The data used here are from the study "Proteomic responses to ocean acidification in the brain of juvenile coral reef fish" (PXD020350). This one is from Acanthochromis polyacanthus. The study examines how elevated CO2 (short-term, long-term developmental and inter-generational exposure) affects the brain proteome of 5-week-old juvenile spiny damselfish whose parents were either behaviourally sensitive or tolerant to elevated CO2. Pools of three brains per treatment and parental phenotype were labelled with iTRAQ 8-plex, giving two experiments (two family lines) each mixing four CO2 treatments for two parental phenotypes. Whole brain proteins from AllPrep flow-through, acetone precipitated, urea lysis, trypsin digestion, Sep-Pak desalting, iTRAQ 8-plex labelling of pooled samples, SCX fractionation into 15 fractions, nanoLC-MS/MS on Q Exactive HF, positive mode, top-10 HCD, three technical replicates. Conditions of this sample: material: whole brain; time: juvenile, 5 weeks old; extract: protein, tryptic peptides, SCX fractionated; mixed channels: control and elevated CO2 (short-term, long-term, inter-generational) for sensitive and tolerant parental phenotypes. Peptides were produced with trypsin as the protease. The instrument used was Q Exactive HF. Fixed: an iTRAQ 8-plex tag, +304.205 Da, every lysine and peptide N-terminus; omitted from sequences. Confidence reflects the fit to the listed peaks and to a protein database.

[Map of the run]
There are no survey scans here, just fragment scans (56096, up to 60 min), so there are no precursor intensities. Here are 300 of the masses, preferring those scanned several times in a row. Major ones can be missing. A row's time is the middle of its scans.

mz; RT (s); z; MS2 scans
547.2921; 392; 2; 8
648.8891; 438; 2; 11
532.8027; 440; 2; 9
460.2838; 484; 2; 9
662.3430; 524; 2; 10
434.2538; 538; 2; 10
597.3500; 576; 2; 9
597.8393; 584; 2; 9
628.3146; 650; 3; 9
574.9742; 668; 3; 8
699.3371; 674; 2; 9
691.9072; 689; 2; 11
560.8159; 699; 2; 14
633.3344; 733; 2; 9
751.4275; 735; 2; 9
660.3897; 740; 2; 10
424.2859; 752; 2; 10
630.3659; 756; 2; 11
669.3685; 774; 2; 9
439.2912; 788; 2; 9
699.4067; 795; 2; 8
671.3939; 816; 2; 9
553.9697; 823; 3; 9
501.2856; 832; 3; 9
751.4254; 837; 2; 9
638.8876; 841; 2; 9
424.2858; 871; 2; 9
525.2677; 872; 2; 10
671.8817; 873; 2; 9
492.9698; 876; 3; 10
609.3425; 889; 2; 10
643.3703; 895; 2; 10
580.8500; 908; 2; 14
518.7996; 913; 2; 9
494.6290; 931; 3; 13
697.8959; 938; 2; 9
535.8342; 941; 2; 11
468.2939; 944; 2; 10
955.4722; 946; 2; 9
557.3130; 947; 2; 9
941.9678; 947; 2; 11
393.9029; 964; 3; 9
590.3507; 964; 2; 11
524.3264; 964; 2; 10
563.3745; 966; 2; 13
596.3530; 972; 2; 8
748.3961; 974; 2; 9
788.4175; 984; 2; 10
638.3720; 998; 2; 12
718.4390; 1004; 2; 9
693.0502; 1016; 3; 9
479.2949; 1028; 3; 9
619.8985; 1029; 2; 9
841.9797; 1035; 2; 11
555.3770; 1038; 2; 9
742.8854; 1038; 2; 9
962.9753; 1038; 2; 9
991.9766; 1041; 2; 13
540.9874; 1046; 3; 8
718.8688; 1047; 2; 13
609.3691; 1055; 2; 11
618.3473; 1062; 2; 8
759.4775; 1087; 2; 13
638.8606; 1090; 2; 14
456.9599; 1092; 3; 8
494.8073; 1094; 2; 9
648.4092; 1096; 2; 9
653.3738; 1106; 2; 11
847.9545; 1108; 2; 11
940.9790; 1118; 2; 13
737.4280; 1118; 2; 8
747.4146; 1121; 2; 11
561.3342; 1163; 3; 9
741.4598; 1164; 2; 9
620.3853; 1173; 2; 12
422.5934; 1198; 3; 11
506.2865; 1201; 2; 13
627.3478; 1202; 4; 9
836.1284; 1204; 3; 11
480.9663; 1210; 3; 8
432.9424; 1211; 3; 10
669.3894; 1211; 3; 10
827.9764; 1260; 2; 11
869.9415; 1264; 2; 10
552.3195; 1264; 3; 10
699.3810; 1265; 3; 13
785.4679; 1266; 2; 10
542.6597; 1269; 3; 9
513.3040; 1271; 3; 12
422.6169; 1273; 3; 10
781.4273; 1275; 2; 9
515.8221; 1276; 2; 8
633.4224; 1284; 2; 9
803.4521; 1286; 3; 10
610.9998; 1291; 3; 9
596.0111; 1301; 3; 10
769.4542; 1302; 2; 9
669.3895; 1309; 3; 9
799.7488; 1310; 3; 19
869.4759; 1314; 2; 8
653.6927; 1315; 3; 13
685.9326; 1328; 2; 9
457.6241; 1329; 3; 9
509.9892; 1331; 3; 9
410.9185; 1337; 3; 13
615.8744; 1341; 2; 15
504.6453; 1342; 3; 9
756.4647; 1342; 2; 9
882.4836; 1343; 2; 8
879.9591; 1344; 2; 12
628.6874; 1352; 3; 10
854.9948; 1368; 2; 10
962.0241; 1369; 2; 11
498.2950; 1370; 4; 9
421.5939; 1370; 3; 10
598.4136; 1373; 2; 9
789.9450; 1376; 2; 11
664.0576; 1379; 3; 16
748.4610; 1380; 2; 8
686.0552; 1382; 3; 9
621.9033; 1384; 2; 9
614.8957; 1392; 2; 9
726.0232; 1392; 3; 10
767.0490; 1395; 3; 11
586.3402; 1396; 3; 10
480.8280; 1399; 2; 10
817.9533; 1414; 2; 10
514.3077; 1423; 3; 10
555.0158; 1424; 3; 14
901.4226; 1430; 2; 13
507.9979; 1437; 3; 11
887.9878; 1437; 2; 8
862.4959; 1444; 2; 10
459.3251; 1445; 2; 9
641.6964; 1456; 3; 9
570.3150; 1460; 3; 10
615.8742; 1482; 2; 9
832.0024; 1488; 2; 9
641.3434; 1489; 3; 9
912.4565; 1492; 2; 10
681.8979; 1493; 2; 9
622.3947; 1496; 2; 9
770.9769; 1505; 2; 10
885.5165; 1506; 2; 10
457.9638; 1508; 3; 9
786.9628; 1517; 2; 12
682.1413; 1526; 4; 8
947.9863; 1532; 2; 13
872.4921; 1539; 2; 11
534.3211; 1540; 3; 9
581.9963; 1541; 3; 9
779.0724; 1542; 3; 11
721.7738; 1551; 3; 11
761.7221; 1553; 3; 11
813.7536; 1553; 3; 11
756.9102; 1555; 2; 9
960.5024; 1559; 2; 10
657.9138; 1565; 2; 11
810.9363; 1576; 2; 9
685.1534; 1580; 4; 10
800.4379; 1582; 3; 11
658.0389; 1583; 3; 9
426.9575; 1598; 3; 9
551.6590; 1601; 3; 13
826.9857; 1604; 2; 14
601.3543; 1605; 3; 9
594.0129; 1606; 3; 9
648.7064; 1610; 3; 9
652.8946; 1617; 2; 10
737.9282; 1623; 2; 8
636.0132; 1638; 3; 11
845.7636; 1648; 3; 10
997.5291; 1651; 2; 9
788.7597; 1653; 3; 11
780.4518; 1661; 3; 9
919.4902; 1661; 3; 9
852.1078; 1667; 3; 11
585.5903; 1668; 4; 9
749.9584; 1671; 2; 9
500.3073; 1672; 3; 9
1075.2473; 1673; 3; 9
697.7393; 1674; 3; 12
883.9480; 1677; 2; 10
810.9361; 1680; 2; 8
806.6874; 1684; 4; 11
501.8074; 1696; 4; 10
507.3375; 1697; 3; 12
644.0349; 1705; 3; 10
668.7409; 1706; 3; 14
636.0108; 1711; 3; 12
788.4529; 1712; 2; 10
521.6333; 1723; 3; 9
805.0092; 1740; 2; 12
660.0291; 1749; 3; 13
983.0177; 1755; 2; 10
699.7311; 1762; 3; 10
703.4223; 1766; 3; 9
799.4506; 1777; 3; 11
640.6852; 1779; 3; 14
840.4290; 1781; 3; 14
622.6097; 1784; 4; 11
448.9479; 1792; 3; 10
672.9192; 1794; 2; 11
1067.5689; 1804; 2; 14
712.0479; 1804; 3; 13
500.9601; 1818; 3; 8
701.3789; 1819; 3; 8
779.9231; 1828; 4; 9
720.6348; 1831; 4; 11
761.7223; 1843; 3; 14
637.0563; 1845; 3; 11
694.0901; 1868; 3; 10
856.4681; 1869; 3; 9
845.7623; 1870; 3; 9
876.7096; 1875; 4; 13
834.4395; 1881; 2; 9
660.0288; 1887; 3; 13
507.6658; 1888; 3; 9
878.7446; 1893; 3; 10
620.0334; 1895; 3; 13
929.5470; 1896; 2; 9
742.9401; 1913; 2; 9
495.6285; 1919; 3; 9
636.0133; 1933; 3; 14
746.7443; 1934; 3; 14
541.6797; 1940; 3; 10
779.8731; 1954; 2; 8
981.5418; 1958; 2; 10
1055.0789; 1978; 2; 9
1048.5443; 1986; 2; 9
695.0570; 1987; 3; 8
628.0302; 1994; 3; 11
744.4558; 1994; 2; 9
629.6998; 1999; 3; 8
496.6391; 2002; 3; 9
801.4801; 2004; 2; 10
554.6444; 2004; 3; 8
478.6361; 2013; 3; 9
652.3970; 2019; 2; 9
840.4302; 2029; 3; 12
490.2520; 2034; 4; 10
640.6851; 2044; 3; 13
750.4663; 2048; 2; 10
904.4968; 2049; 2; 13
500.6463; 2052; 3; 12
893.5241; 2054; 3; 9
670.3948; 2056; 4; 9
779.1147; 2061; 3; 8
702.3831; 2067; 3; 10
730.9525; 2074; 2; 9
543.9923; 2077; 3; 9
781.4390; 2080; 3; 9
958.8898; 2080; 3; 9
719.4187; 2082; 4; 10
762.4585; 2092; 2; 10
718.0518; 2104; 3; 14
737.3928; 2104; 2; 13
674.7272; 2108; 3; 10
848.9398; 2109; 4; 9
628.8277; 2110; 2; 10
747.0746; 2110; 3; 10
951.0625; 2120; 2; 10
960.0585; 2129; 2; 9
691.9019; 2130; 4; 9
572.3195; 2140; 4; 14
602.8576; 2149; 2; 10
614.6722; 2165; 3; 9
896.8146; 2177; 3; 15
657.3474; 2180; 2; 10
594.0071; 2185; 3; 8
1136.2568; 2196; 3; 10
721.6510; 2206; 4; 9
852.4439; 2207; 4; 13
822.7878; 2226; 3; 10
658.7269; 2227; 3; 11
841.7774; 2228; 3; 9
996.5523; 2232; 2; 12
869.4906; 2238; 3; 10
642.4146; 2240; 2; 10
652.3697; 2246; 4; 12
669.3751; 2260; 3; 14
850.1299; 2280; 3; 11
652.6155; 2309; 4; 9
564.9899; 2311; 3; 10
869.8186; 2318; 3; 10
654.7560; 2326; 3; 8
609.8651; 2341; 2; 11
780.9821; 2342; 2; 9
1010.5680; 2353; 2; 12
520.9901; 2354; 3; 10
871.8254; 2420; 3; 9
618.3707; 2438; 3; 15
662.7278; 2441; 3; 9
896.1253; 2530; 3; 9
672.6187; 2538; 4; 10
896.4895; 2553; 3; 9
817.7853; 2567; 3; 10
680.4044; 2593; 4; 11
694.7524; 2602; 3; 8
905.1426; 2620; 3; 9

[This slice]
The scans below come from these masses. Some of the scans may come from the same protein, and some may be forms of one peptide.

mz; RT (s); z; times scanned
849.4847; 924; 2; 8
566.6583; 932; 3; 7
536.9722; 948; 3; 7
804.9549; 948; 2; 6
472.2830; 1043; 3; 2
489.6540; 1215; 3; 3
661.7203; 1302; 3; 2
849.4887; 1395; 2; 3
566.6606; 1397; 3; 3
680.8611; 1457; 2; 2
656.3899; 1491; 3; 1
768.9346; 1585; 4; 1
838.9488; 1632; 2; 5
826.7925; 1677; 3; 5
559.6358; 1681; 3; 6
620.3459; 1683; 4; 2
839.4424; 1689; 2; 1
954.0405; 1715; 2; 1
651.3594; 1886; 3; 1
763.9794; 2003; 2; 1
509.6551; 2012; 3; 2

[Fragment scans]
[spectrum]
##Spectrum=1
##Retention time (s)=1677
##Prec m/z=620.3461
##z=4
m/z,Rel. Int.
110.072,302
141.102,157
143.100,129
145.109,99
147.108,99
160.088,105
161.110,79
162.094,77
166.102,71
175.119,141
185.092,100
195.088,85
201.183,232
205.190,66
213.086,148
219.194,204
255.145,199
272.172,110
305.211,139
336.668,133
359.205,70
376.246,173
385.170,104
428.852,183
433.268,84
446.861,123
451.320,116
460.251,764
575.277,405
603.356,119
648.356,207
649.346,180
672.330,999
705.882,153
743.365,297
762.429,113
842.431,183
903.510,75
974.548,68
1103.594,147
Annotated peaks: y(1) +R at 175.12, y(2) +P at 272.17, y(3) +S at 359.21, y(4) +T at 460.25, y(5) +D at 575.28, y(6) +P at 672.33, y(6)^2 at 336.67, y(7) +A at 743.37, y(8) +V at 842.43, b(1) +A at 376.25, b(2) +G at 433.27, b(4) +SQ at 648.36, b(7) +LAA at 903.51, b(8) +A at 974.55, b(9) +E at 1103.59, b(11)^2 +HG at 649.35, b(12)^2 +I at 705.88, b(13)^2 +I at 762.43, y(2)-17 at 255.15, internal SP at 185.09, internal HG at 195.09, internal PD at 213.09, internal APDT at 385.17, H immonium at 110.07, whole tag at 305.21
Proposed peptide: AGSQLAAAEHGIIIVAPDTSPR
Confidence: secure, 99%
Next best: none in contention

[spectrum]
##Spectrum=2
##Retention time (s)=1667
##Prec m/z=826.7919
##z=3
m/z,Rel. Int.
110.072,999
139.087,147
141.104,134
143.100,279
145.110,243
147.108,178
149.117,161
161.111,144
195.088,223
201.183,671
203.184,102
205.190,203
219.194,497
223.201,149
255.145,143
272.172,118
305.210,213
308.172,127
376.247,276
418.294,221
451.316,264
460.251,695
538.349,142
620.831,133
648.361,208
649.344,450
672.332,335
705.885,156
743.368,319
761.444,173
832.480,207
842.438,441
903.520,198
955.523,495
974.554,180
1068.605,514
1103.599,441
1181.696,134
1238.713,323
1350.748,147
The same neutral mass as scan 1, at another charge and at about the same time. The peaks in common include scan 1's b(9), b(11)^2, b(12)^2, y(2), y(4), y(6), y(7) and y(8).
Annotated peaks: y(2) +PR at 272.17, y(4) +TS at 460.25, y(6) +PD at 672.33, y(7) +A at 743.37, y(8) +V at 842.44, y(9) +I at 955.52, y(10) +I at 1068.61, y(11) +I at 1181.70, y(12) +G at 1238.71, b(1) +A at 376.25, b(4) +GSQ at 648.36, b(5) +L at 761.44, b(6) +A at 832.48, b(7) +A at 903.52, b(8) +A at 974.55, b(9) +E at 1103.60, b(10)^2 +H at 620.83, b(11)^2 +G at 649.34, b(12)^2 +I at 705.89, y(2)-17 at 255.15, internal HG at 195.09, internal HGI at 308.17, H immonium at 110.07, whole tag at 305.21
Proposed peptide: AGSQLAAAEHGIIIVAPDTSPR
Confidence: secure, 99%
Next best: none in contention

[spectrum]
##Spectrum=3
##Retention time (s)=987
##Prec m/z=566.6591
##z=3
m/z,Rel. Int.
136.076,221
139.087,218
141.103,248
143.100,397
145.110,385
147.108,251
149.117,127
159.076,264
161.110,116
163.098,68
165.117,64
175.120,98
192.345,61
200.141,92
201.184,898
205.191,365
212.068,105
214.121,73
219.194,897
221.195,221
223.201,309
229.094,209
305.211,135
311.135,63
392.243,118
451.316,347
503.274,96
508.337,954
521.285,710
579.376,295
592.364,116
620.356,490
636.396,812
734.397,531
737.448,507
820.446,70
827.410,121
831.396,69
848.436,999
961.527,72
Annotated peaks: y(1) +K at 451.32, y(2) +G at 508.34, y(3) +A at 579.38, y(4) +G at 636.40, y(5) +T at 737.45, b(1) +S at 392.24, b(2) +E at 521.29, b(3) +V at 620.36, b(4) +N at 734.40, b(5) +N at 848.44, b(6) +L at 961.53, b(2)-18 at 503.27, a(3) at 592.36, a(5) at 820.45, internal TG at 159.08, internal NN at 229.09, whole tag at 305.21
Proposed peptide: SEVNNLTGAGK
Confidence: secure, 99%
Next best: none in contention

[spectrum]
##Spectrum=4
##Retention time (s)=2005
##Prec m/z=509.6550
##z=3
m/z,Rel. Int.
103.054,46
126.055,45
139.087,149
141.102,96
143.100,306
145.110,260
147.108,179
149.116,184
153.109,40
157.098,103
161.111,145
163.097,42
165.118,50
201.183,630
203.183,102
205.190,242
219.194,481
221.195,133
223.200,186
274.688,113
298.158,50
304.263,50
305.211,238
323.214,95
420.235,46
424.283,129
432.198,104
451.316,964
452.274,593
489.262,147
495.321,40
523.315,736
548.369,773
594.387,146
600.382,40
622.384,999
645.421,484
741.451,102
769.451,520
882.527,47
Annotated peaks: y(1) +K at 451.32, y(2) +P at 548.37, y(2)^2 at 274.69, y(3) +P at 645.42, y(3)^2 at 323.21, b(2) +FA at 523.32, b(3) +V at 622.38, b(4) +F at 769.45, b(5) +L at 882.53, a(1) at 424.28, a(2) at 495.32, a(3) at 594.39, whole tag at 305.21
Proposed peptide: FAVFLPPK
Confidence: secure, 99%
Next best: none in contention

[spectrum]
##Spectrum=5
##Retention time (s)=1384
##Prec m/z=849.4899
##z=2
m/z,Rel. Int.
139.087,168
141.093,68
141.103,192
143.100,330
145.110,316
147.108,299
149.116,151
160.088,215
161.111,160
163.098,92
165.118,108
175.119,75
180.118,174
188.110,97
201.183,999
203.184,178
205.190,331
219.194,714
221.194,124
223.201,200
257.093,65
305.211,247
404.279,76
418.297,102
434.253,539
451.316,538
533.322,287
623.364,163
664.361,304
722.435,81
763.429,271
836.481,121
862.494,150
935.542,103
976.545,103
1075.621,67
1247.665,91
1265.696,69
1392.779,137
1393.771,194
Annotated peaks: y(1) +K at 451.32, y(3) +GD at 623.36, y(4) +V at 722.44, y(5) +N at 836.48, y(6) +V at 935.54, b(1) +E at 434.25, b(2) +V at 533.32, b(3) +M at 664.36, b(4) +V at 763.43, b(5) +V at 862.49, b(6) +N at 976.55, b(7) +V at 1075.62, b(9) +GD at 1247.67, whole tag at 305.21
Proposed peptide: EVMVVNVGDK
Confidence: secure, 99%
Next best: none in contention

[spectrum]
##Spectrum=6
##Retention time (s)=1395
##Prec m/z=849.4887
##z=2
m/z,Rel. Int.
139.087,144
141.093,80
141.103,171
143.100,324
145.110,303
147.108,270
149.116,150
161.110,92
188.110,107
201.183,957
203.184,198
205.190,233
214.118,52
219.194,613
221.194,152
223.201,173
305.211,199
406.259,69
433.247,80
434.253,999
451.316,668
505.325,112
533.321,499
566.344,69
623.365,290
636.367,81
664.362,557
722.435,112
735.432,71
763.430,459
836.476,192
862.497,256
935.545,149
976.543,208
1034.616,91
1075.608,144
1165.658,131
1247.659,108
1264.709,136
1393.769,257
The same precursor as scan 5 and at about the same time. Shared peaks include that scan's b(6), b(7), b(9), y(1), y(3), y(4), y(5) and y(6).
Annotated peaks: y(1) +K at 451.32, y(2) +D at 566.34, y(3) +G at 623.37, y(4) +V at 722.44, y(5) +N at 836.48, y(6) +V at 935.55, y(7) +V at 1034.62, y(8) +M at 1165.66, y(9) +V at 1264.71, b(1) +E at 434.25, b(2) +V at 533.32, b(3) +M at 664.36, b(4) +V at 763.43, b(5) +V at 862.50, b(6) +N at 976.54, b(7) +V at 1075.61, b(9) +GD at 1247.66, a(1) at 406.26, a(2) at 505.33, a(3) at 636.37, a(4) at 735.43, internal VN at 214.12, whole tag at 305.21
Proposed peptide: EVMVVNVGDK
Confidence: secure, 99%
Next best: none in contention

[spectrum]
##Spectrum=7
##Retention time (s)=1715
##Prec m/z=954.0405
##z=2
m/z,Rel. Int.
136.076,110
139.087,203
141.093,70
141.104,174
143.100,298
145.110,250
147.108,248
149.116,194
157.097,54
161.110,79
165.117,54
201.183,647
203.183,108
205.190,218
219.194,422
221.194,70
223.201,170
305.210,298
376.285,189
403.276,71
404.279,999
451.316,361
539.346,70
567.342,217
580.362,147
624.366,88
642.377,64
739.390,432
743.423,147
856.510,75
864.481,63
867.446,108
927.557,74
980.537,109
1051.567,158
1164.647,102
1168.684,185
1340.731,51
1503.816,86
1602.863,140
Annotated peaks: y(1) +K at 451.32, y(2) +E at 580.36, y(3) +Y at 743.42, y(4) +L at 856.51, y(5) +A at 927.56, y(8) +GAL at 1168.68, y(10) +GN[Deamidated] at 1340.73, y(11) +Y at 1503.82, b(1) +V at 404.28, b(2) +Y at 567.34, b(3) +G at 624.37, b(4) +N[Deamidated] at 739.39, b(6) +GA at 867.45, b(7) +L at 980.54, b(8) +A at 1051.57, b(9) +L at 1164.65, a(1) at 376.29, a(2) at 539.35, Y immonium at 136.08, whole tag at 305.21
Proposed peptide: VYGN[Deamidated]GALALYEK
Confidence: secure, 99%
Next best: none in contention

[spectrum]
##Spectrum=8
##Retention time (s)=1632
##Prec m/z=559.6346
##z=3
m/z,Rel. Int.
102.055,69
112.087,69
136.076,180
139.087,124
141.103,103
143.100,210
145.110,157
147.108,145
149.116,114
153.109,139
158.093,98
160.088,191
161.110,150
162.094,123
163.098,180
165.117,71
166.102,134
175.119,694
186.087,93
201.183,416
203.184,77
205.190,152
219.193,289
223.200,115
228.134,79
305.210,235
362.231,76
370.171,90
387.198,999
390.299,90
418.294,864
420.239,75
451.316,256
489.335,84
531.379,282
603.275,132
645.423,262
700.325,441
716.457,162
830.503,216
Annotated peaks: y(1) +R at 175.12, y(3) +PD at 387.20, y(5) +TD at 603.28, y(6) +P at 700.33, b(1) +L at 418.29, b(2) +I at 531.38, b(3) +N at 645.42, b(4) +A at 716.46, b(5) +N at 830.50, y(1)-17 at 158.09, y(3)-17 at 370.17, a(1) at 390.30, internal NA at 186.09, internal IN at 228.13, R-17 immonium at 112.09, whole tag at 305.21
Proposed peptide: LINANFPTDPDR
Confidence: secure, 99%
Next best: none in contention

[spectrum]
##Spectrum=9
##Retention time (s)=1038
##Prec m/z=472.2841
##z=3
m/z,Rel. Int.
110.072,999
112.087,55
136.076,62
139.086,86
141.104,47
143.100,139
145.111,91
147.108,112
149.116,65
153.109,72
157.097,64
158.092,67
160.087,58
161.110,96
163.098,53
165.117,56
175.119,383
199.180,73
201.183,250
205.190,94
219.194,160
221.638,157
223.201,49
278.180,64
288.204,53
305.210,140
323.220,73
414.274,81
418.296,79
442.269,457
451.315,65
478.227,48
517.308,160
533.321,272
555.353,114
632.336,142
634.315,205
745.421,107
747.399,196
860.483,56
Annotated peaks: y(1) +R at 175.12, y(4) +TSD at 478.23, y(6) +GV at 634.32, y(7) +I at 747.40, y(8) +I at 860.48, b(1) +H at 442.27, b(1)^2 at 221.64, b(2) +L at 555.35, b(2)^2 at 278.18, y(1)-17 at 158.09, a(1) at 414.27, internal GV at 157.10, H immonium at 110.07, R-17 immonium at 112.09, whole tag at 305.21
Proposed peptide: HLIIGVTSDR
Confidence: secure, 99%
Next best: none in contention

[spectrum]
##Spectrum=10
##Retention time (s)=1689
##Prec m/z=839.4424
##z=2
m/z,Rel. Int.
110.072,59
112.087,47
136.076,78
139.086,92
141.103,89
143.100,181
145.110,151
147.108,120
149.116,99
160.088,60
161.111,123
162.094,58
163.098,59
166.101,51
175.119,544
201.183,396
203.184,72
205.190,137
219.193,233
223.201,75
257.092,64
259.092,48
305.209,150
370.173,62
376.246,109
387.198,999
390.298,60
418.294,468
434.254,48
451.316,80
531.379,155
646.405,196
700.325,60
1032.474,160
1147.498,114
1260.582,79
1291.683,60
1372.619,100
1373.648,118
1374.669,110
Relative to scan 8, this peptide measures about 0.99 Da heavier. Recurring here: that scan's b(1), b(2), y(1), y(3) and y(6). Shifted by that mass: scan 8's b(3) to 646.41.
Annotated peaks: y(1) +R at 175.12, y(3) +PD at 387.20, y(6) +PTD at 700.33, y(9) +ANF at 1032.47, y(10) +N[Deamidated] at 1147.50, y(11) +I at 1260.58, b(1) +L at 418.29, b(2) +I at 531.38, b(3) +N[Deamidated] at 646.41, b(9) at 1291.68, y(3)-17 at 370.17, a(1) at 390.30, R-17 immonium at 112.09, whole tag at 305.21
Proposed peptide: LIN[Deamidated]ANFPTDPDR
Confidence: secure, 99%
Next best: none in contention

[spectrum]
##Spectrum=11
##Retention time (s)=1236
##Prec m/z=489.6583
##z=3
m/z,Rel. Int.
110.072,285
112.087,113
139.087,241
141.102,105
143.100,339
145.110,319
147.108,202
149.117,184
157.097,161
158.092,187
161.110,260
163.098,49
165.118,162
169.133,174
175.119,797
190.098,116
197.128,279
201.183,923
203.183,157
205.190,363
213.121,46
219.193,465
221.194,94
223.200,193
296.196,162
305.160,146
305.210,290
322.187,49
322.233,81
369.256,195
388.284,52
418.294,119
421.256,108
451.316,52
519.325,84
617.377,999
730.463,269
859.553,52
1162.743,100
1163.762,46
Annotated peaks: y(1) +R at 175.12, y(2) +F at 322.19, y(3) +V at 421.26, y(5) +PV at 617.38, y(6) +I at 730.46, b(1)^2 +K at 369.26, y(1)-17 at 158.09, y(2)-17 at 305.16, internal PVV at 296.20, R-17 immonium at 112.09, whole tag at 305.21
Proposed peptide: KIPVVFR
Confidence: secure, 99%
Next best: none in contention

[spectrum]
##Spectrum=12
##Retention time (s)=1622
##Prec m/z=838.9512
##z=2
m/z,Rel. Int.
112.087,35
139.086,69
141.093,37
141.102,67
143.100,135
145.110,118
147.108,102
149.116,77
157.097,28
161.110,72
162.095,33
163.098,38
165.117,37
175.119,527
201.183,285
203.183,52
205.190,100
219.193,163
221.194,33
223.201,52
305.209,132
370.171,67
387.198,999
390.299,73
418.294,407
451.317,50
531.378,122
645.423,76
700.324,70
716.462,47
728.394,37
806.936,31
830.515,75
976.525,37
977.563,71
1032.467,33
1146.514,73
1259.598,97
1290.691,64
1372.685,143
Same neutral mass as scan 8, in a different charge state and at about the same time. Shared peaks include that scan's b(1), b(2), b(3), b(4), y(1), y(3) and y(6).
Annotated peaks: y(1) +R at 175.12, y(3) +PD at 387.20, y(6) +PTD at 700.32, y(9) +ANF at 1032.47, y(10) +N at 1146.51, y(11) +I at 1259.60, b(1) +L at 418.29, b(2) +I at 531.38, b(3) +N at 645.42, b(4) +A at 716.46, b(6) +NF at 977.56, b(9) +PTD at 1290.69, y(3)-17 at 370.17, a(1) at 390.30, R-17 immonium at 112.09, whole tag at 305.21
Proposed peptide: LINANFPTDPDR
Confidence: secure, 99%
Next best: none in contention

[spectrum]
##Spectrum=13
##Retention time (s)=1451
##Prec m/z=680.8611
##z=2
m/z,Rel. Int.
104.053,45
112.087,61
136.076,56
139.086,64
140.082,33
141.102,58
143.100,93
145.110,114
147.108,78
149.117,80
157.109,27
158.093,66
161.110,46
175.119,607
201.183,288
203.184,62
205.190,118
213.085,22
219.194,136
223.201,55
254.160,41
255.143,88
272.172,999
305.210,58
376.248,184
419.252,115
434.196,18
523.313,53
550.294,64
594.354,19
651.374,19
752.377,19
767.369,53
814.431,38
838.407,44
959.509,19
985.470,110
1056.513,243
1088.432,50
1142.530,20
Annotated peaks: y(1) +R at 175.12, y(4) +GSD at 434.20, y(7) +GYL at 767.37, y(8) +A at 838.41, y(9) +F at 985.47, b(1) +A at 376.25, b(2) +F at 523.31, b(3) +A at 594.35, b(4) +G at 651.37, b(5) +Y at 814.43, y(1)-18 at 157.11, y(1)-17 at 158.09, R-17 immonium at 112.09, Y immonium at 136.08, whole tag at 305.21
Proposed peptide: AFAGYLGSDR
Confidence: secure, 99%
Next best: none in contention

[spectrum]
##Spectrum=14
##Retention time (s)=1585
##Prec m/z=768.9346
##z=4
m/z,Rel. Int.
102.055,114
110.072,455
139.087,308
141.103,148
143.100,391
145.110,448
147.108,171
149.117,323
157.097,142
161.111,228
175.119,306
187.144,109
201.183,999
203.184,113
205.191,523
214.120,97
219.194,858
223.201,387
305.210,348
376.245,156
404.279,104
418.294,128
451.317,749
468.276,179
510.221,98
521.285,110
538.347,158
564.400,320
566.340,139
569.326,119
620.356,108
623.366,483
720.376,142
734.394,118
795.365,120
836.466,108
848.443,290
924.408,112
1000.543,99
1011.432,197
Against scan 5, this peptide measures about 1374.74 Da heavier. Shared peaks include that scan's y(1), y(3) and y(5).
Annotated peaks: y(1) +K at 451.32, y(2) +D at 566.34, y(3) +G at 623.37, y(5) +NV at 836.47, y(6)^2 +V at 468.28, b(2) +SE at 521.29, b(3) +V at 620.36, b(4) +N at 734.39, b(5) +N at 848.44, E immonium at 102.06, whole tag at 305.21
Proposed peptide: SEVNNLTGAGKEVMVVNVGDK
Confidence: probable, 90%
Next best: none in contention

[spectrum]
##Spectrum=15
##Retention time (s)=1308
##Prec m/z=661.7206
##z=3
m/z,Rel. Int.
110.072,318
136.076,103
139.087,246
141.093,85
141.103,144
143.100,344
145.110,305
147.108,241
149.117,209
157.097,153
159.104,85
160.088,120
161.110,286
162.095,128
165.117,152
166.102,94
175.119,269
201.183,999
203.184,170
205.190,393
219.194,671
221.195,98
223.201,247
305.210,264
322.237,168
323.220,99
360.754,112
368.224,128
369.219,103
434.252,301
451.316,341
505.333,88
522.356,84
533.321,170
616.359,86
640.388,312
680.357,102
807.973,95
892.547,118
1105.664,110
Annotated peaks: y(1) +R at 175.12, y(3)^2 +KL at 360.75, y(5) +GD at 892.55, y(7) +NV at 1105.66, b(1) +E at 434.25, b(2) +V at 533.32, b(3) +M[Oxidation] at 680.36, b(3)-64 at 616.36, a(2) at 505.33, p-64^3 at 640.39, whole tag at 305.21
Proposed peptide: EVM[Oxidation]VVNVGDKLR
Confidence: probable, 90%
Next best: none in contention

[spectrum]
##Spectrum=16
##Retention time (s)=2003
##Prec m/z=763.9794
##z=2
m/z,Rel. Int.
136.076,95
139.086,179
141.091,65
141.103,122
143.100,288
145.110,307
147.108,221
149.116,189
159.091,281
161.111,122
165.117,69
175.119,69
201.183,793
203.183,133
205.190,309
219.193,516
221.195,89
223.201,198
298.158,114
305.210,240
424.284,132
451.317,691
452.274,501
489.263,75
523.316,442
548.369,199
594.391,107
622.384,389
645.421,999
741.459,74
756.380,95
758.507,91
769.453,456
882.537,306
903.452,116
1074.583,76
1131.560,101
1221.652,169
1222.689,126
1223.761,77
The same neutral mass as scan 4, at another charge and at about the same time. Shared peaks include that scan's b(2), b(3), b(4), b(5), y(1), y(2) and y(3).
Annotated peaks: y(1) +K at 451.32, y(2) +P at 548.37, y(3) +P at 645.42, y(4) +L at 758.51, b(2) +FA at 523.32, b(3) +V at 622.38, b(4) +F at 769.45, b(5) +L at 882.54, a(1) at 424.28, a(3) at 594.39, a(4) at 741.46, whole tag at 305.21
Proposed peptide: FAVFLPPK
Confidence: secure, 99%
Next best: none in contention

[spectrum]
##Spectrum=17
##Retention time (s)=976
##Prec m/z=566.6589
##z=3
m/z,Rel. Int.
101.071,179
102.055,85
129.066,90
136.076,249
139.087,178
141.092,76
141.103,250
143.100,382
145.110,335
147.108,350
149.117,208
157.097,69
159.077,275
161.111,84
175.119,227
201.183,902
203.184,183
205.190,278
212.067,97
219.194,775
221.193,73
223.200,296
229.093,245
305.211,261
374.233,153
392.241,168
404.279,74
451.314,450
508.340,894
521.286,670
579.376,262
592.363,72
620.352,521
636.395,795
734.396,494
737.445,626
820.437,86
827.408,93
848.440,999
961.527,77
The same precursor as scan 3 and at about the same time. Recurring here: that scan's b(4), b(5), b(6), y(1), y(2), y(3), y(4) and y(5).
Annotated peaks: y(1) +K at 451.31, y(2) +G at 508.34, y(3) +A at 579.38, y(4) +G at 636.40, y(5) +T at 737.45, b(1) +S at 392.24, b(2) +E at 521.29, b(3) +V at 620.35, b(4) +N at 734.40, b(5) +N at 848.44, b(6) +L at 961.53, a(3) at 592.36, internal GA-28 at 101.07, internal GA at 129.07, internal TG at 159.08, internal NN at 229.09, E immonium at 102.06, whole tag at 305.21
Proposed peptide: SEVNNLTGAGK
Confidence: secure, 99%
Next best: none in contention

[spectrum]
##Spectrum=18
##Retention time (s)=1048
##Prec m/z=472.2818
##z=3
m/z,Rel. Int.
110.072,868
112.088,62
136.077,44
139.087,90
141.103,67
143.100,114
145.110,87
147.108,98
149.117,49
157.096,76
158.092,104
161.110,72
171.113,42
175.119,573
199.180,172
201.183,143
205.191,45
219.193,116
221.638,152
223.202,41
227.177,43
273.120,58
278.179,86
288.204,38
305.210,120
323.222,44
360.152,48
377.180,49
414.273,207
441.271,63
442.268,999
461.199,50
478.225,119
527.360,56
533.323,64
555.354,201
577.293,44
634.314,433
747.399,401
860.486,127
Same precursor as scan 9 and at about the same time. Recurring here: that scan's b(1)^2, b(2), b(2)^2, y(1), y(4), y(6), y(7) and y(8).
Annotated peaks: y(1) +R at 175.12, y(3) +SD at 377.18, y(4) +T at 478.23, y(5) +V at 577.29, y(6) +G at 634.31, y(7) +I at 747.40, y(8) +I at 860.49, b(1) +H at 442.27, b(1)^2 at 221.64, b(2) +L at 555.35, b(2)^2 at 278.18, y(1)-17 at 158.09, y(2)-17 at 273.12, y(3)-17 at 360.15, y(4)-17 at 461.20, a(1) at 414.27, a(2) at 527.36, internal GV at 157.10, internal IG at 171.11, internal LI-28 at 199.18, internal LI at 227.18, H immonium at 110.07, R-17 immonium at 112.09, whole tag at 305.21
Proposed peptide: HLIIGVTSDR
Confidence: secure, 99%
Next best: none in contention

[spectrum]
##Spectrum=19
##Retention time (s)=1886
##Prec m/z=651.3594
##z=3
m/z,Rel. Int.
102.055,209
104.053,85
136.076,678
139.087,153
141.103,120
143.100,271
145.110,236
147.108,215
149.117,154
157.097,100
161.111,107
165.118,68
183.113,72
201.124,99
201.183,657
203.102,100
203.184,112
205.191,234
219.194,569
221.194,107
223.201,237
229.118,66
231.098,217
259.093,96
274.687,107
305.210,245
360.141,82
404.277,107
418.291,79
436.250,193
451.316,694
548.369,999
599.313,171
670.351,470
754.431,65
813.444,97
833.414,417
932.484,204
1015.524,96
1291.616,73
Annotated peaks: y(1) +K at 451.32, y(2) +P at 548.37, y(2)^2 at 274.69, b(1) +M at 436.25, b(2) +Y at 599.31, b(3) +A at 670.35, b(4) +Y at 833.41, b(5) +V at 932.48, b(8) +TEE at 1291.62, b(6)-18 at 1015.52, internal VT-18 at 183.11, internal VT at 201.12, internal TE-28 at 203.10, internal TE at 231.10, internal EE at 259.09, internal TEE at 360.14, E immonium at 102.06, M immonium at 104.05, Y immonium at 136.08, whole tag at 305.21
Proposed peptide: MYAYVTEELPK
Confidence: secure, 99%
Next best: none in contention

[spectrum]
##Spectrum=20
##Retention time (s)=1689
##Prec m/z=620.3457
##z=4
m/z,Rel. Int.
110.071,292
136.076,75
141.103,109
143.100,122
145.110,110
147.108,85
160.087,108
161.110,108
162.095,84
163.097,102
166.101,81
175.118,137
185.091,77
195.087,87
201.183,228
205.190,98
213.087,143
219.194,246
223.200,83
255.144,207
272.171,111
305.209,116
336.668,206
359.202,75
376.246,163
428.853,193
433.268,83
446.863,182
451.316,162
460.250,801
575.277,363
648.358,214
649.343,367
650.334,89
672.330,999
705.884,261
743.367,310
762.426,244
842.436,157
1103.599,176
The same neutral mass as scan 2, at another charge and at about the same time. The peaks in common include scan 2's b(9), b(11)^2, b(12)^2, y(2), y(4), y(6), y(7) and y(8).
Annotated peaks: y(1) +R at 175.12, y(2) +P at 272.17, y(3) +S at 359.20, y(4) +T at 460.25, y(5) +D at 575.28, y(6) +P at 672.33, y(6)^2 at 336.67, y(7) +A at 743.37, y(8) +V at 842.44, b(1) +A at 376.25, b(2) +G at 433.27, b(4) +SQ at 648.36, b(9) at 1103.60, b(11)^2 +HG at 649.34, b(12)^2 +I at 705.88, b(13)^2 +I at 762.43, y(2)-17 at 255.14, internal SP at 185.09, internal HG at 195.09, internal PD at 213.09, H immonium at 110.07, whole tag at 305.21
Proposed peptide: AGSQLAAAEHGIIIVAPDTSPR
Confidence: secure, 99%
Next best: none in contention

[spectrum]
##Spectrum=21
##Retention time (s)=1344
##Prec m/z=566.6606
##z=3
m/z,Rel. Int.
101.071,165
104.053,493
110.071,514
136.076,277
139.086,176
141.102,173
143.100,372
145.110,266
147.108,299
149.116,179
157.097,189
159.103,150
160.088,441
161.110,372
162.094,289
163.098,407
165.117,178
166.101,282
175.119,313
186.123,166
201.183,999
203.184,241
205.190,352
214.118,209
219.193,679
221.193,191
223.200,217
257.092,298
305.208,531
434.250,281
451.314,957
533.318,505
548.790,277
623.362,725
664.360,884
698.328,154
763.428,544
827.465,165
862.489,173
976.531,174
Same neutral mass as scan 6, in a different charge state. The peaks in common include scan 6's b(1), b(2), b(3), b(4), b(5), b(6), y(1) and y(3).
Annotated peaks: y(1) +K at 451.31, y(3) +GD at 623.36, b(1) +E at 434.25, b(2) +V at 533.32, b(3) +M at 664.36, b(4) +V at 763.43, b(5) +V at 862.49, b(6) +N at 976.53, M immonium at 104.05, whole tag at 305.21
Proposed peptide: EVMVVNVGDK
Confidence: secure, 99%
Next best: none in contention

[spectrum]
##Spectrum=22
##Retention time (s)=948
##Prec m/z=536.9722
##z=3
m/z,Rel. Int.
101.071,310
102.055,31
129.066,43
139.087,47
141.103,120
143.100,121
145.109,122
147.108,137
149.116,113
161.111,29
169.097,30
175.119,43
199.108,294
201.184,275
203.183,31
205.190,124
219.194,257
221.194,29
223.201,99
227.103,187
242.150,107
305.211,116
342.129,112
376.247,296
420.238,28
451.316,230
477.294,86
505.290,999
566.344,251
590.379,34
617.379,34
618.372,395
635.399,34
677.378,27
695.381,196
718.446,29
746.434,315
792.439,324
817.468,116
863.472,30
Annotated peaks: y(1) +K at 451.32, y(2) +D at 566.34, y(3) +E at 695.38, y(4) +P at 792.44, y(5) +A at 863.47, b(1) +A at 376.25, b(2) +E at 505.29, b(3) +I at 618.37, b(4) +Q at 746.43, b(5) +A at 817.47, y(3)-18 at 677.38, a(2) at 477.29, a(3) at 590.38, internal AP-28 at 141.10, internal AP at 169.10, internal PE-28 at 199.11, internal PE at 227.10, internal IQ at 242.15, internal PED at 342.13, Q immonium at 101.07, E immonium at 102.06, whole tag at 305.21
Proposed peptide: AEIQAPEDK
Confidence: secure, 99%
Next best: none in contention

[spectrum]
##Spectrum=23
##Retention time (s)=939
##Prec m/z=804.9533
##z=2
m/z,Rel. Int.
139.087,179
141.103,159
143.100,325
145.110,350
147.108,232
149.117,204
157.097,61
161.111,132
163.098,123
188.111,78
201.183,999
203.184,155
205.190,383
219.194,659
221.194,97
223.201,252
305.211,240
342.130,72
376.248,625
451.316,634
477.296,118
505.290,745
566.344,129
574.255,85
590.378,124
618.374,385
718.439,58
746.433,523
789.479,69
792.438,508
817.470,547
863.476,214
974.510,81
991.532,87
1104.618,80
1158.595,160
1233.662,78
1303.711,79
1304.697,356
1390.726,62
Same neutral mass as scan 22, at another charge and at about the same time. Shared peaks include scan 22's b(2), b(3), b(4), b(5), y(1), y(2), y(4) and y(5).
Annotated peaks: y(1) +K at 451.32, y(2) +D at 566.34, y(4) +PE at 792.44, y(5) +A at 863.48, y(6) +Q at 991.53, y(7) +I at 1104.62, y(8) +E at 1233.66, b(1) +A at 376.25, b(2) +E at 505.29, b(3) +I at 618.37, b(4) +Q at 746.43, b(5) +A at 817.47, b(8) +PED at 1158.60, y(6)-17 at 974.51, a(2) at 477.30, a(3) at 590.38, a(4) at 718.44, a(5) at 789.48, internal PED at 342.13, whole tag at 305.21
Proposed peptide: AEIQAPEDK
Confidence: secure, 99%
Next best: none in contention

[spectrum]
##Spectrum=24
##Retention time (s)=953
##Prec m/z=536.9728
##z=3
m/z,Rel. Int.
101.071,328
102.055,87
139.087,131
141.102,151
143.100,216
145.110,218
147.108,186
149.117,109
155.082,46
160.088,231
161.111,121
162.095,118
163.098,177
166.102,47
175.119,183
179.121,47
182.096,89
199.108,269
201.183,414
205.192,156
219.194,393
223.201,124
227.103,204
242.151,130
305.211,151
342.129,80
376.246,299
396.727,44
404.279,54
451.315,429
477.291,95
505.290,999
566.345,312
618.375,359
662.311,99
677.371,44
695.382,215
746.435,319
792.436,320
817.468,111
The same precursor as scan 22 and at about the same time. Shared peaks include that scan's b(2), b(3), b(4), b(5), y(1), y(2), y(3) and y(4).
Annotated peaks: y(1) +K at 451.32, y(2) +D at 566.35, y(3) +E at 695.38, y(4) +P at 792.44, y(4)^2 at 396.73, b(1) +A at 376.25, b(2) +E at 505.29, b(3) +I at 618.38, b(4) +Q at 746.44, b(5) +A at 817.47, y(3)-18 at 677.37, a(2) at 477.29, internal PE-28 at 199.11, internal PE at 227.10, internal IQ at 242.15, internal PED at 342.13, Q immonium at 101.07, E immonium at 102.06, whole tag at 305.21
Proposed peptide: AEIQAPEDK
Confidence: secure, 99%
Next best: none in contention

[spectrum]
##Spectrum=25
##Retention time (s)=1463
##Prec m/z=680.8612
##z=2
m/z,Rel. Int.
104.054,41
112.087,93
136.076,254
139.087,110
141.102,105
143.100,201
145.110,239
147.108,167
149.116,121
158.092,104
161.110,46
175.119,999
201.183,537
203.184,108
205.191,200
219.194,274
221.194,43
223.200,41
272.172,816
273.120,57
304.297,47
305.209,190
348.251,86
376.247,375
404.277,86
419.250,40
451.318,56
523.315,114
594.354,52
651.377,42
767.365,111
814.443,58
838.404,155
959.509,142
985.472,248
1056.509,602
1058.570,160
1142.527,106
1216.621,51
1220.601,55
Same precursor as scan 13 and at about the same time. Shared peaks include scan 13's b(2), b(3), b(4), b(5), y(1), y(7), y(8) and y(9).
Annotated peaks: y(1) +R at 175.12, y(7) at 767.37, y(8) +A at 838.40, y(9) +F at 985.47, b(1) +A at 376.25, b(2) +F at 523.32, b(3) +A at 594.35, b(4) +G at 651.38, b(5) +Y at 814.44, y(1)-17 at 158.09, y(2)-17 at 273.12, a(1) at 348.25, R-17 immonium at 112.09, Y immonium at 136.08, whole tag at 305.21
Proposed peptide: AFAGYLGSDR
Confidence: secure, 99%
Next best: none in contention

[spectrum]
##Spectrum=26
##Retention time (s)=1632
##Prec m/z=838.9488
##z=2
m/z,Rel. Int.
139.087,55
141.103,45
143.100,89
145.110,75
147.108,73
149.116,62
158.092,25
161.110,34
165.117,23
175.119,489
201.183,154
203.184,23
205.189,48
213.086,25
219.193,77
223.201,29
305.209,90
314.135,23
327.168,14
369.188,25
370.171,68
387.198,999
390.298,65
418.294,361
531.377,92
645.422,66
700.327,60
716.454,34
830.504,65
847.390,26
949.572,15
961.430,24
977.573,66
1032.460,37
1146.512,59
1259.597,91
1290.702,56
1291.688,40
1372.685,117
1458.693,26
The same neutral mass as scan 8, in a different charge state and at about the same time. The peaks in common include that scan's b(1), b(2), b(3), b(4), b(5), y(1), y(3) and y(6).
Annotated peaks: y(1) +R at 175.12, y(3) +PD at 387.20, y(6) +PTD at 700.33, y(7) +F at 847.39, y(8) +N at 961.43, y(9) +A at 1032.46, y(10) +N at 1146.51, y(11) +I at 1259.60, b(1) +L at 418.29, b(2) +I at 531.38, b(3) +N at 645.42, b(4) +A at 716.45, b(5) +N at 830.50, b(6) +F at 977.57, b(9) +PTD at 1290.70, y(1)-17 at 158.09, y(3)-18 at 369.19, y(3)-17 at 370.17, a(1) at 390.30, a(6) at 949.57, internal DP at 213.09, internal PTD at 314.14, whole tag at 305.21
Proposed peptide: LINANFPTDPDR
Confidence: secure, 99%
Next best: none in contention

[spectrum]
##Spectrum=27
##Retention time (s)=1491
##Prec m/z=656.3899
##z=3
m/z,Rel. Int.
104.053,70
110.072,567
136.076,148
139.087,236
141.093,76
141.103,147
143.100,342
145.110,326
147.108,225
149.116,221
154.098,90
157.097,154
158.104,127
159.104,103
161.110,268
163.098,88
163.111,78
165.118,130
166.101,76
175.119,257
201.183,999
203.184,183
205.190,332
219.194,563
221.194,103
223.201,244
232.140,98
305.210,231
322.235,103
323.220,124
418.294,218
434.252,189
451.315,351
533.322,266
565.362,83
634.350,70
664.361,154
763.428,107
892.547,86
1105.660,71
Relative to scan 15, this peptide measures about 15.99 Da lighter. Recurring here: scan 15's b(1), b(2), y(1), y(5) and y(7). Moved by the same mass: that scan's b(3) to 664.36.
Annotated peaks: y(1) +R at 175.12, y(5) at 892.55, y(7) +NV at 1105.66, b(1) +E at 434.25, b(2) +V at 533.32, b(3) +M at 664.36, b(4) +V at 763.43, M immonium at 104.05, whole tag at 305.21
Proposed peptide: EVMVVNVGDKLR
Confidence: probable, 90%
Next best: none in contention

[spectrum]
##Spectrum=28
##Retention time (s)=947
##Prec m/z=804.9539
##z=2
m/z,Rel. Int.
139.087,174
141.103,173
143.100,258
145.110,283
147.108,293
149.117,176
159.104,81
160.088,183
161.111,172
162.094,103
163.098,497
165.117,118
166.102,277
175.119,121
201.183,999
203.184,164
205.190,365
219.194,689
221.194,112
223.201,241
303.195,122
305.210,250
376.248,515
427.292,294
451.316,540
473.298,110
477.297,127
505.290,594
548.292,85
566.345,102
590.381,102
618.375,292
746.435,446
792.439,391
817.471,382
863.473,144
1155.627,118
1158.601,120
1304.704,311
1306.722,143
Same precursor as scan 23 and at about the same time. The peaks in common include that scan's b(3), b(4), b(5), b(8), y(1), y(2), y(4) and y(5).
Annotated peaks: y(1) +K at 451.32, y(2) +D at 566.35, y(4) +PE at 792.44, y(5) +A at 863.47, b(1) +A at 376.25, b(2) +E at 505.29, b(3) +I at 618.38, b(4) +Q at 746.44, b(5) +A at 817.47, b(8) +PED at 1158.60, a(2) at 477.30, a(3) at 590.38, whole tag at 305.21
Proposed peptide: AEIQAPEDK
Confidence: secure, 99%
Next best: none in contention

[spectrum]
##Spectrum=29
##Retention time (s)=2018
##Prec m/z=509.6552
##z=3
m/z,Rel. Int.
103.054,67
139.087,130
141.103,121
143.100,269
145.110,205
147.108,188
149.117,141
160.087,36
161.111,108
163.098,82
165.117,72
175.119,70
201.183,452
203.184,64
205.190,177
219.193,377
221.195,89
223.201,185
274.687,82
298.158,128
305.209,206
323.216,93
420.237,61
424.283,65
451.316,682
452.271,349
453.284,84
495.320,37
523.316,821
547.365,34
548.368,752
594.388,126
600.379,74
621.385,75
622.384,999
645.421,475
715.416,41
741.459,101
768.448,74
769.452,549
Same neutral mass as scan 16, at another charge and at about the same time. Recurring here: scan 16's b(2), b(3), b(4), y(1), y(2) and y(3).
Annotated peaks: y(1) +K at 451.32, y(2) +P at 548.37, y(2)^2 at 274.69, y(3) +P at 645.42, y(3)^2 at 323.22, b(2) +FA at 523.32, b(3) +V at 622.38, b(4) +F at 769.45, a(1) at 424.28, a(2) at 495.32, a(3) at 594.39, a(4) at 741.46, whole tag at 305.21
Proposed peptide: FAVFLPPK
Confidence: secure, 99%
Next best: none in contention

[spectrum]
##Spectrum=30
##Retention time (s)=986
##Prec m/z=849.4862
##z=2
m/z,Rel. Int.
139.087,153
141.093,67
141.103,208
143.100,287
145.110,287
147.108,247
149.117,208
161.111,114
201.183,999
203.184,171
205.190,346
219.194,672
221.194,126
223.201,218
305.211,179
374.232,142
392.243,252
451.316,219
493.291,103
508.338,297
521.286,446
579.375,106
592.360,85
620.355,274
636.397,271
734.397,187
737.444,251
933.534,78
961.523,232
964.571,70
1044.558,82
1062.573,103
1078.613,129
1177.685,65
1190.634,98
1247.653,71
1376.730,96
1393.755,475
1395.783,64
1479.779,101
Same neutral mass as scan 3, at another charge and at about the same time. Shared peaks include scan 3's b(3), b(4), b(6), y(1), y(2), y(3), y(4) and y(5).
Annotated peaks: y(1) +K at 451.32, y(2) +G at 508.34, y(3) +A at 579.38, y(4) +G at 636.40, y(5) +T at 737.44, y(7) +NL at 964.57, y(8) +N at 1078.61, y(9) +V at 1177.69, b(1) +S at 392.24, b(2) +E at 521.29, b(3) +V at 620.36, b(4) +N at 734.40, b(6) +NL at 961.52, b(7) +T at 1062.57, b(9) +GA at 1190.63, b(10) +G at 1247.65, b(7)-18 at 1044.56, a(2) at 493.29, a(3) at 592.36, a(6) at 933.53, whole tag at 305.21
Proposed peptide: SEVNNLTGAGK
Confidence: secure, 99%
Next best: none in contention

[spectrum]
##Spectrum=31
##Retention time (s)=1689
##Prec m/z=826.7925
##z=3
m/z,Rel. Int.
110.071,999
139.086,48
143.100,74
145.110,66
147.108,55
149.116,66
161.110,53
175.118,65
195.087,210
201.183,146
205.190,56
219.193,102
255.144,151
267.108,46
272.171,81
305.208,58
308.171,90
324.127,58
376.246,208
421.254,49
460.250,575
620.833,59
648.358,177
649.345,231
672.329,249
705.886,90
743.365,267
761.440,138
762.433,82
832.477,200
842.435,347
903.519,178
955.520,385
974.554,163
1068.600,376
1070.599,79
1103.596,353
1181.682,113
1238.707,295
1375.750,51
Same neutral mass as scan 1, at another charge and at about the same time. The peaks in common include scan 1's b(12)^2, b(13)^2, y(1), y(2), y(4), y(6), y(7) and y(8).
Annotated peaks: y(1) +R at 175.12, y(2) +P at 272.17, y(4) +TS at 460.25, y(6) +PD at 672.33, y(7) +A at 743.37, y(8) +V at 842.44, y(9) +I at 955.52, y(10) +I at 1068.60, y(11) +I at 1181.68, y(12) +G at 1238.71, y(13) +H at 1375.75, b(1) +A at 376.25, b(4) +GSQ at 648.36, b(5) +L at 761.44, b(6) +A at 832.48, b(7) +A at 903.52, b(8) +A at 974.55, b(9) +E at 1103.60, b(10)^2 +H at 620.83, b(11)^2 +G at 649.35, b(12)^2 +I at 705.89, b(13)^2 +I at 762.43, y(2)-17 at 255.14, internal HG at 195.09, internal EH at 267.11, internal HGI at 308.17, internal EHG at 324.13, internal HGII at 421.25, H immonium at 110.07
Proposed peptide: AGSQLAAAEHGIIIVAPDTSPR
Confidence: secure, 99%
Next best: none in contention

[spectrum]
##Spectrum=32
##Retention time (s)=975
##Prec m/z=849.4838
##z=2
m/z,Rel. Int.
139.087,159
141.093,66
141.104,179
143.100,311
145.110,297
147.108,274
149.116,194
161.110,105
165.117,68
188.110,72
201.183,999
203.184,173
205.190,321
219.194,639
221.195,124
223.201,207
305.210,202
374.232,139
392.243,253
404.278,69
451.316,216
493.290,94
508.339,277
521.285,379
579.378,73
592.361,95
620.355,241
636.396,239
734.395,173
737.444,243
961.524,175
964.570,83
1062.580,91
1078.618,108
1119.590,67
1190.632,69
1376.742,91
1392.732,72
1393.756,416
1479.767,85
Same neutral mass as scan 17, in a different charge state and at about the same time. The peaks in common include that scan's b(3), b(4), b(6), y(1), y(2), y(3), y(4) and y(5).
Annotated peaks: y(1) +K at 451.32, y(2) +G at 508.34, y(3) +A at 579.38, y(4) +G at 636.40, y(5) +T at 737.44, y(7) +NL at 964.57, y(8) +N at 1078.62, b(1) +S at 392.24, b(2) +E at 521.29, b(3) +V at 620.36, b(4) +N at 734.40, b(6) +NL at 961.52, b(7) +T at 1062.58, b(8) +G at 1119.59, b(9) +A at 1190.63, a(2) at 493.29, a(3) at 592.36, whole tag at 305.21
Proposed peptide: SEVNNLTGAGK
Confidence: secure, 99%
Next best: none in contention

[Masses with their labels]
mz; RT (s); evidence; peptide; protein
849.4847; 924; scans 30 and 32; SEVNNLTGAGK; ATP synthase subunit gamma (A0A3Q1FEA9)
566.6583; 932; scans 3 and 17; SEVNNLTGAGK; ATP synthase subunit gamma (A0A3Q1FEA9)
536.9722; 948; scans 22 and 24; AEIQAPEDK; ATP synthase subunit gamma (A0A3Q1FEA9)
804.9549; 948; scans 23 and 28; AEIQAPEDK; ATP synthase subunit gamma (A0A3Q1FEA9)
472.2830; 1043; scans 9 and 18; HLIIGVTSDR; ATP synthase subunit gamma (A0A3Q1FEA9)
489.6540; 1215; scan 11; KIPVVFR; S-formylglutathione hydrolase (A0A3Q1EC95)
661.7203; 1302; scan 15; EVM[Oxidation]VVNVGDKLR; ATP synthase subunit gamma (A0A3Q1FEA9)
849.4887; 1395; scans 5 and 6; EVMVVNVGDK; ATP synthase subunit gamma (A0A3Q1FEA9)
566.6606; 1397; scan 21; EVMVVNVGDK; ATP synthase subunit gamma (A0A3Q1FEA9)
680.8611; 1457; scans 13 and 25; AFAGYLGSDR; S-formylglutathione hydrolase (A0A3Q1EC95)
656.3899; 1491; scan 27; EVMVVNVGDKLR; ATP synthase subunit gamma (A0A3Q1FEA9)
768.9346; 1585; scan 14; SEVNNLTGAGKEVMVVNVGDK; ATP synthase subunit gamma (A0A3Q1FEA9)
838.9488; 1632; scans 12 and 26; LINANFPTDPDR; S-formylglutathione hydrolase (A0A3Q1EC95)
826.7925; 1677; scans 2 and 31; AGSQLAAAEHGIIIVAPDTSPR; S-formylglutathione hydrolase (A0A3Q1EC95)
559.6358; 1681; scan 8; LINANFPTDPDR; S-formylglutathione hydrolase (A0A3Q1EC95)
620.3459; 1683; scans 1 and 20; AGSQLAAAEHGIIIVAPDTSPR; S-formylglutathione hydrolase (A0A3Q1EC95)
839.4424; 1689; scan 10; LIN[Deamidated]ANFPTDPDR; S-formylglutathione hydrolase (A0A3Q1EC95)
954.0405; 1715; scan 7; VYGN[Deamidated]GALALYEK; ATP synthase subunit gamma (A0A3Q1FEA9)
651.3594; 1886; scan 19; MYAYVTEELPK; S-formylglutathione hydrolase (A0A3Q1EC95)
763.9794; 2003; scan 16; FAVFLPPK; S-formylglutathione hydrolase (A0A3Q1EC95)
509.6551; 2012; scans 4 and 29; FAVFLPPK; S-formylglutathione hydrolase (A0A3Q1EC95)

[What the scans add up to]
- Scans 1, 2, 4, 8, 10, 11, 12, 13, 16, 19, 20, 25, 26, 29 and 31: 6 peptides of S-formylglutathione hydrolase (A0A3Q1EC95). These scans cover residues 32-39, 65-86, 120-142, 187-196 and 247-253 of its 282 residues.
- Scans 3, 5, 6, 7, 9, 14, 15, 17, 18, 21, 22, 23, 24, 27, 28, 30 and 32: 7 peptides of ATP synthase subunit gamma (A0A3Q1FEA9). These scans cover residues 63-83, 87-96 and 112-134 of its 293 residues.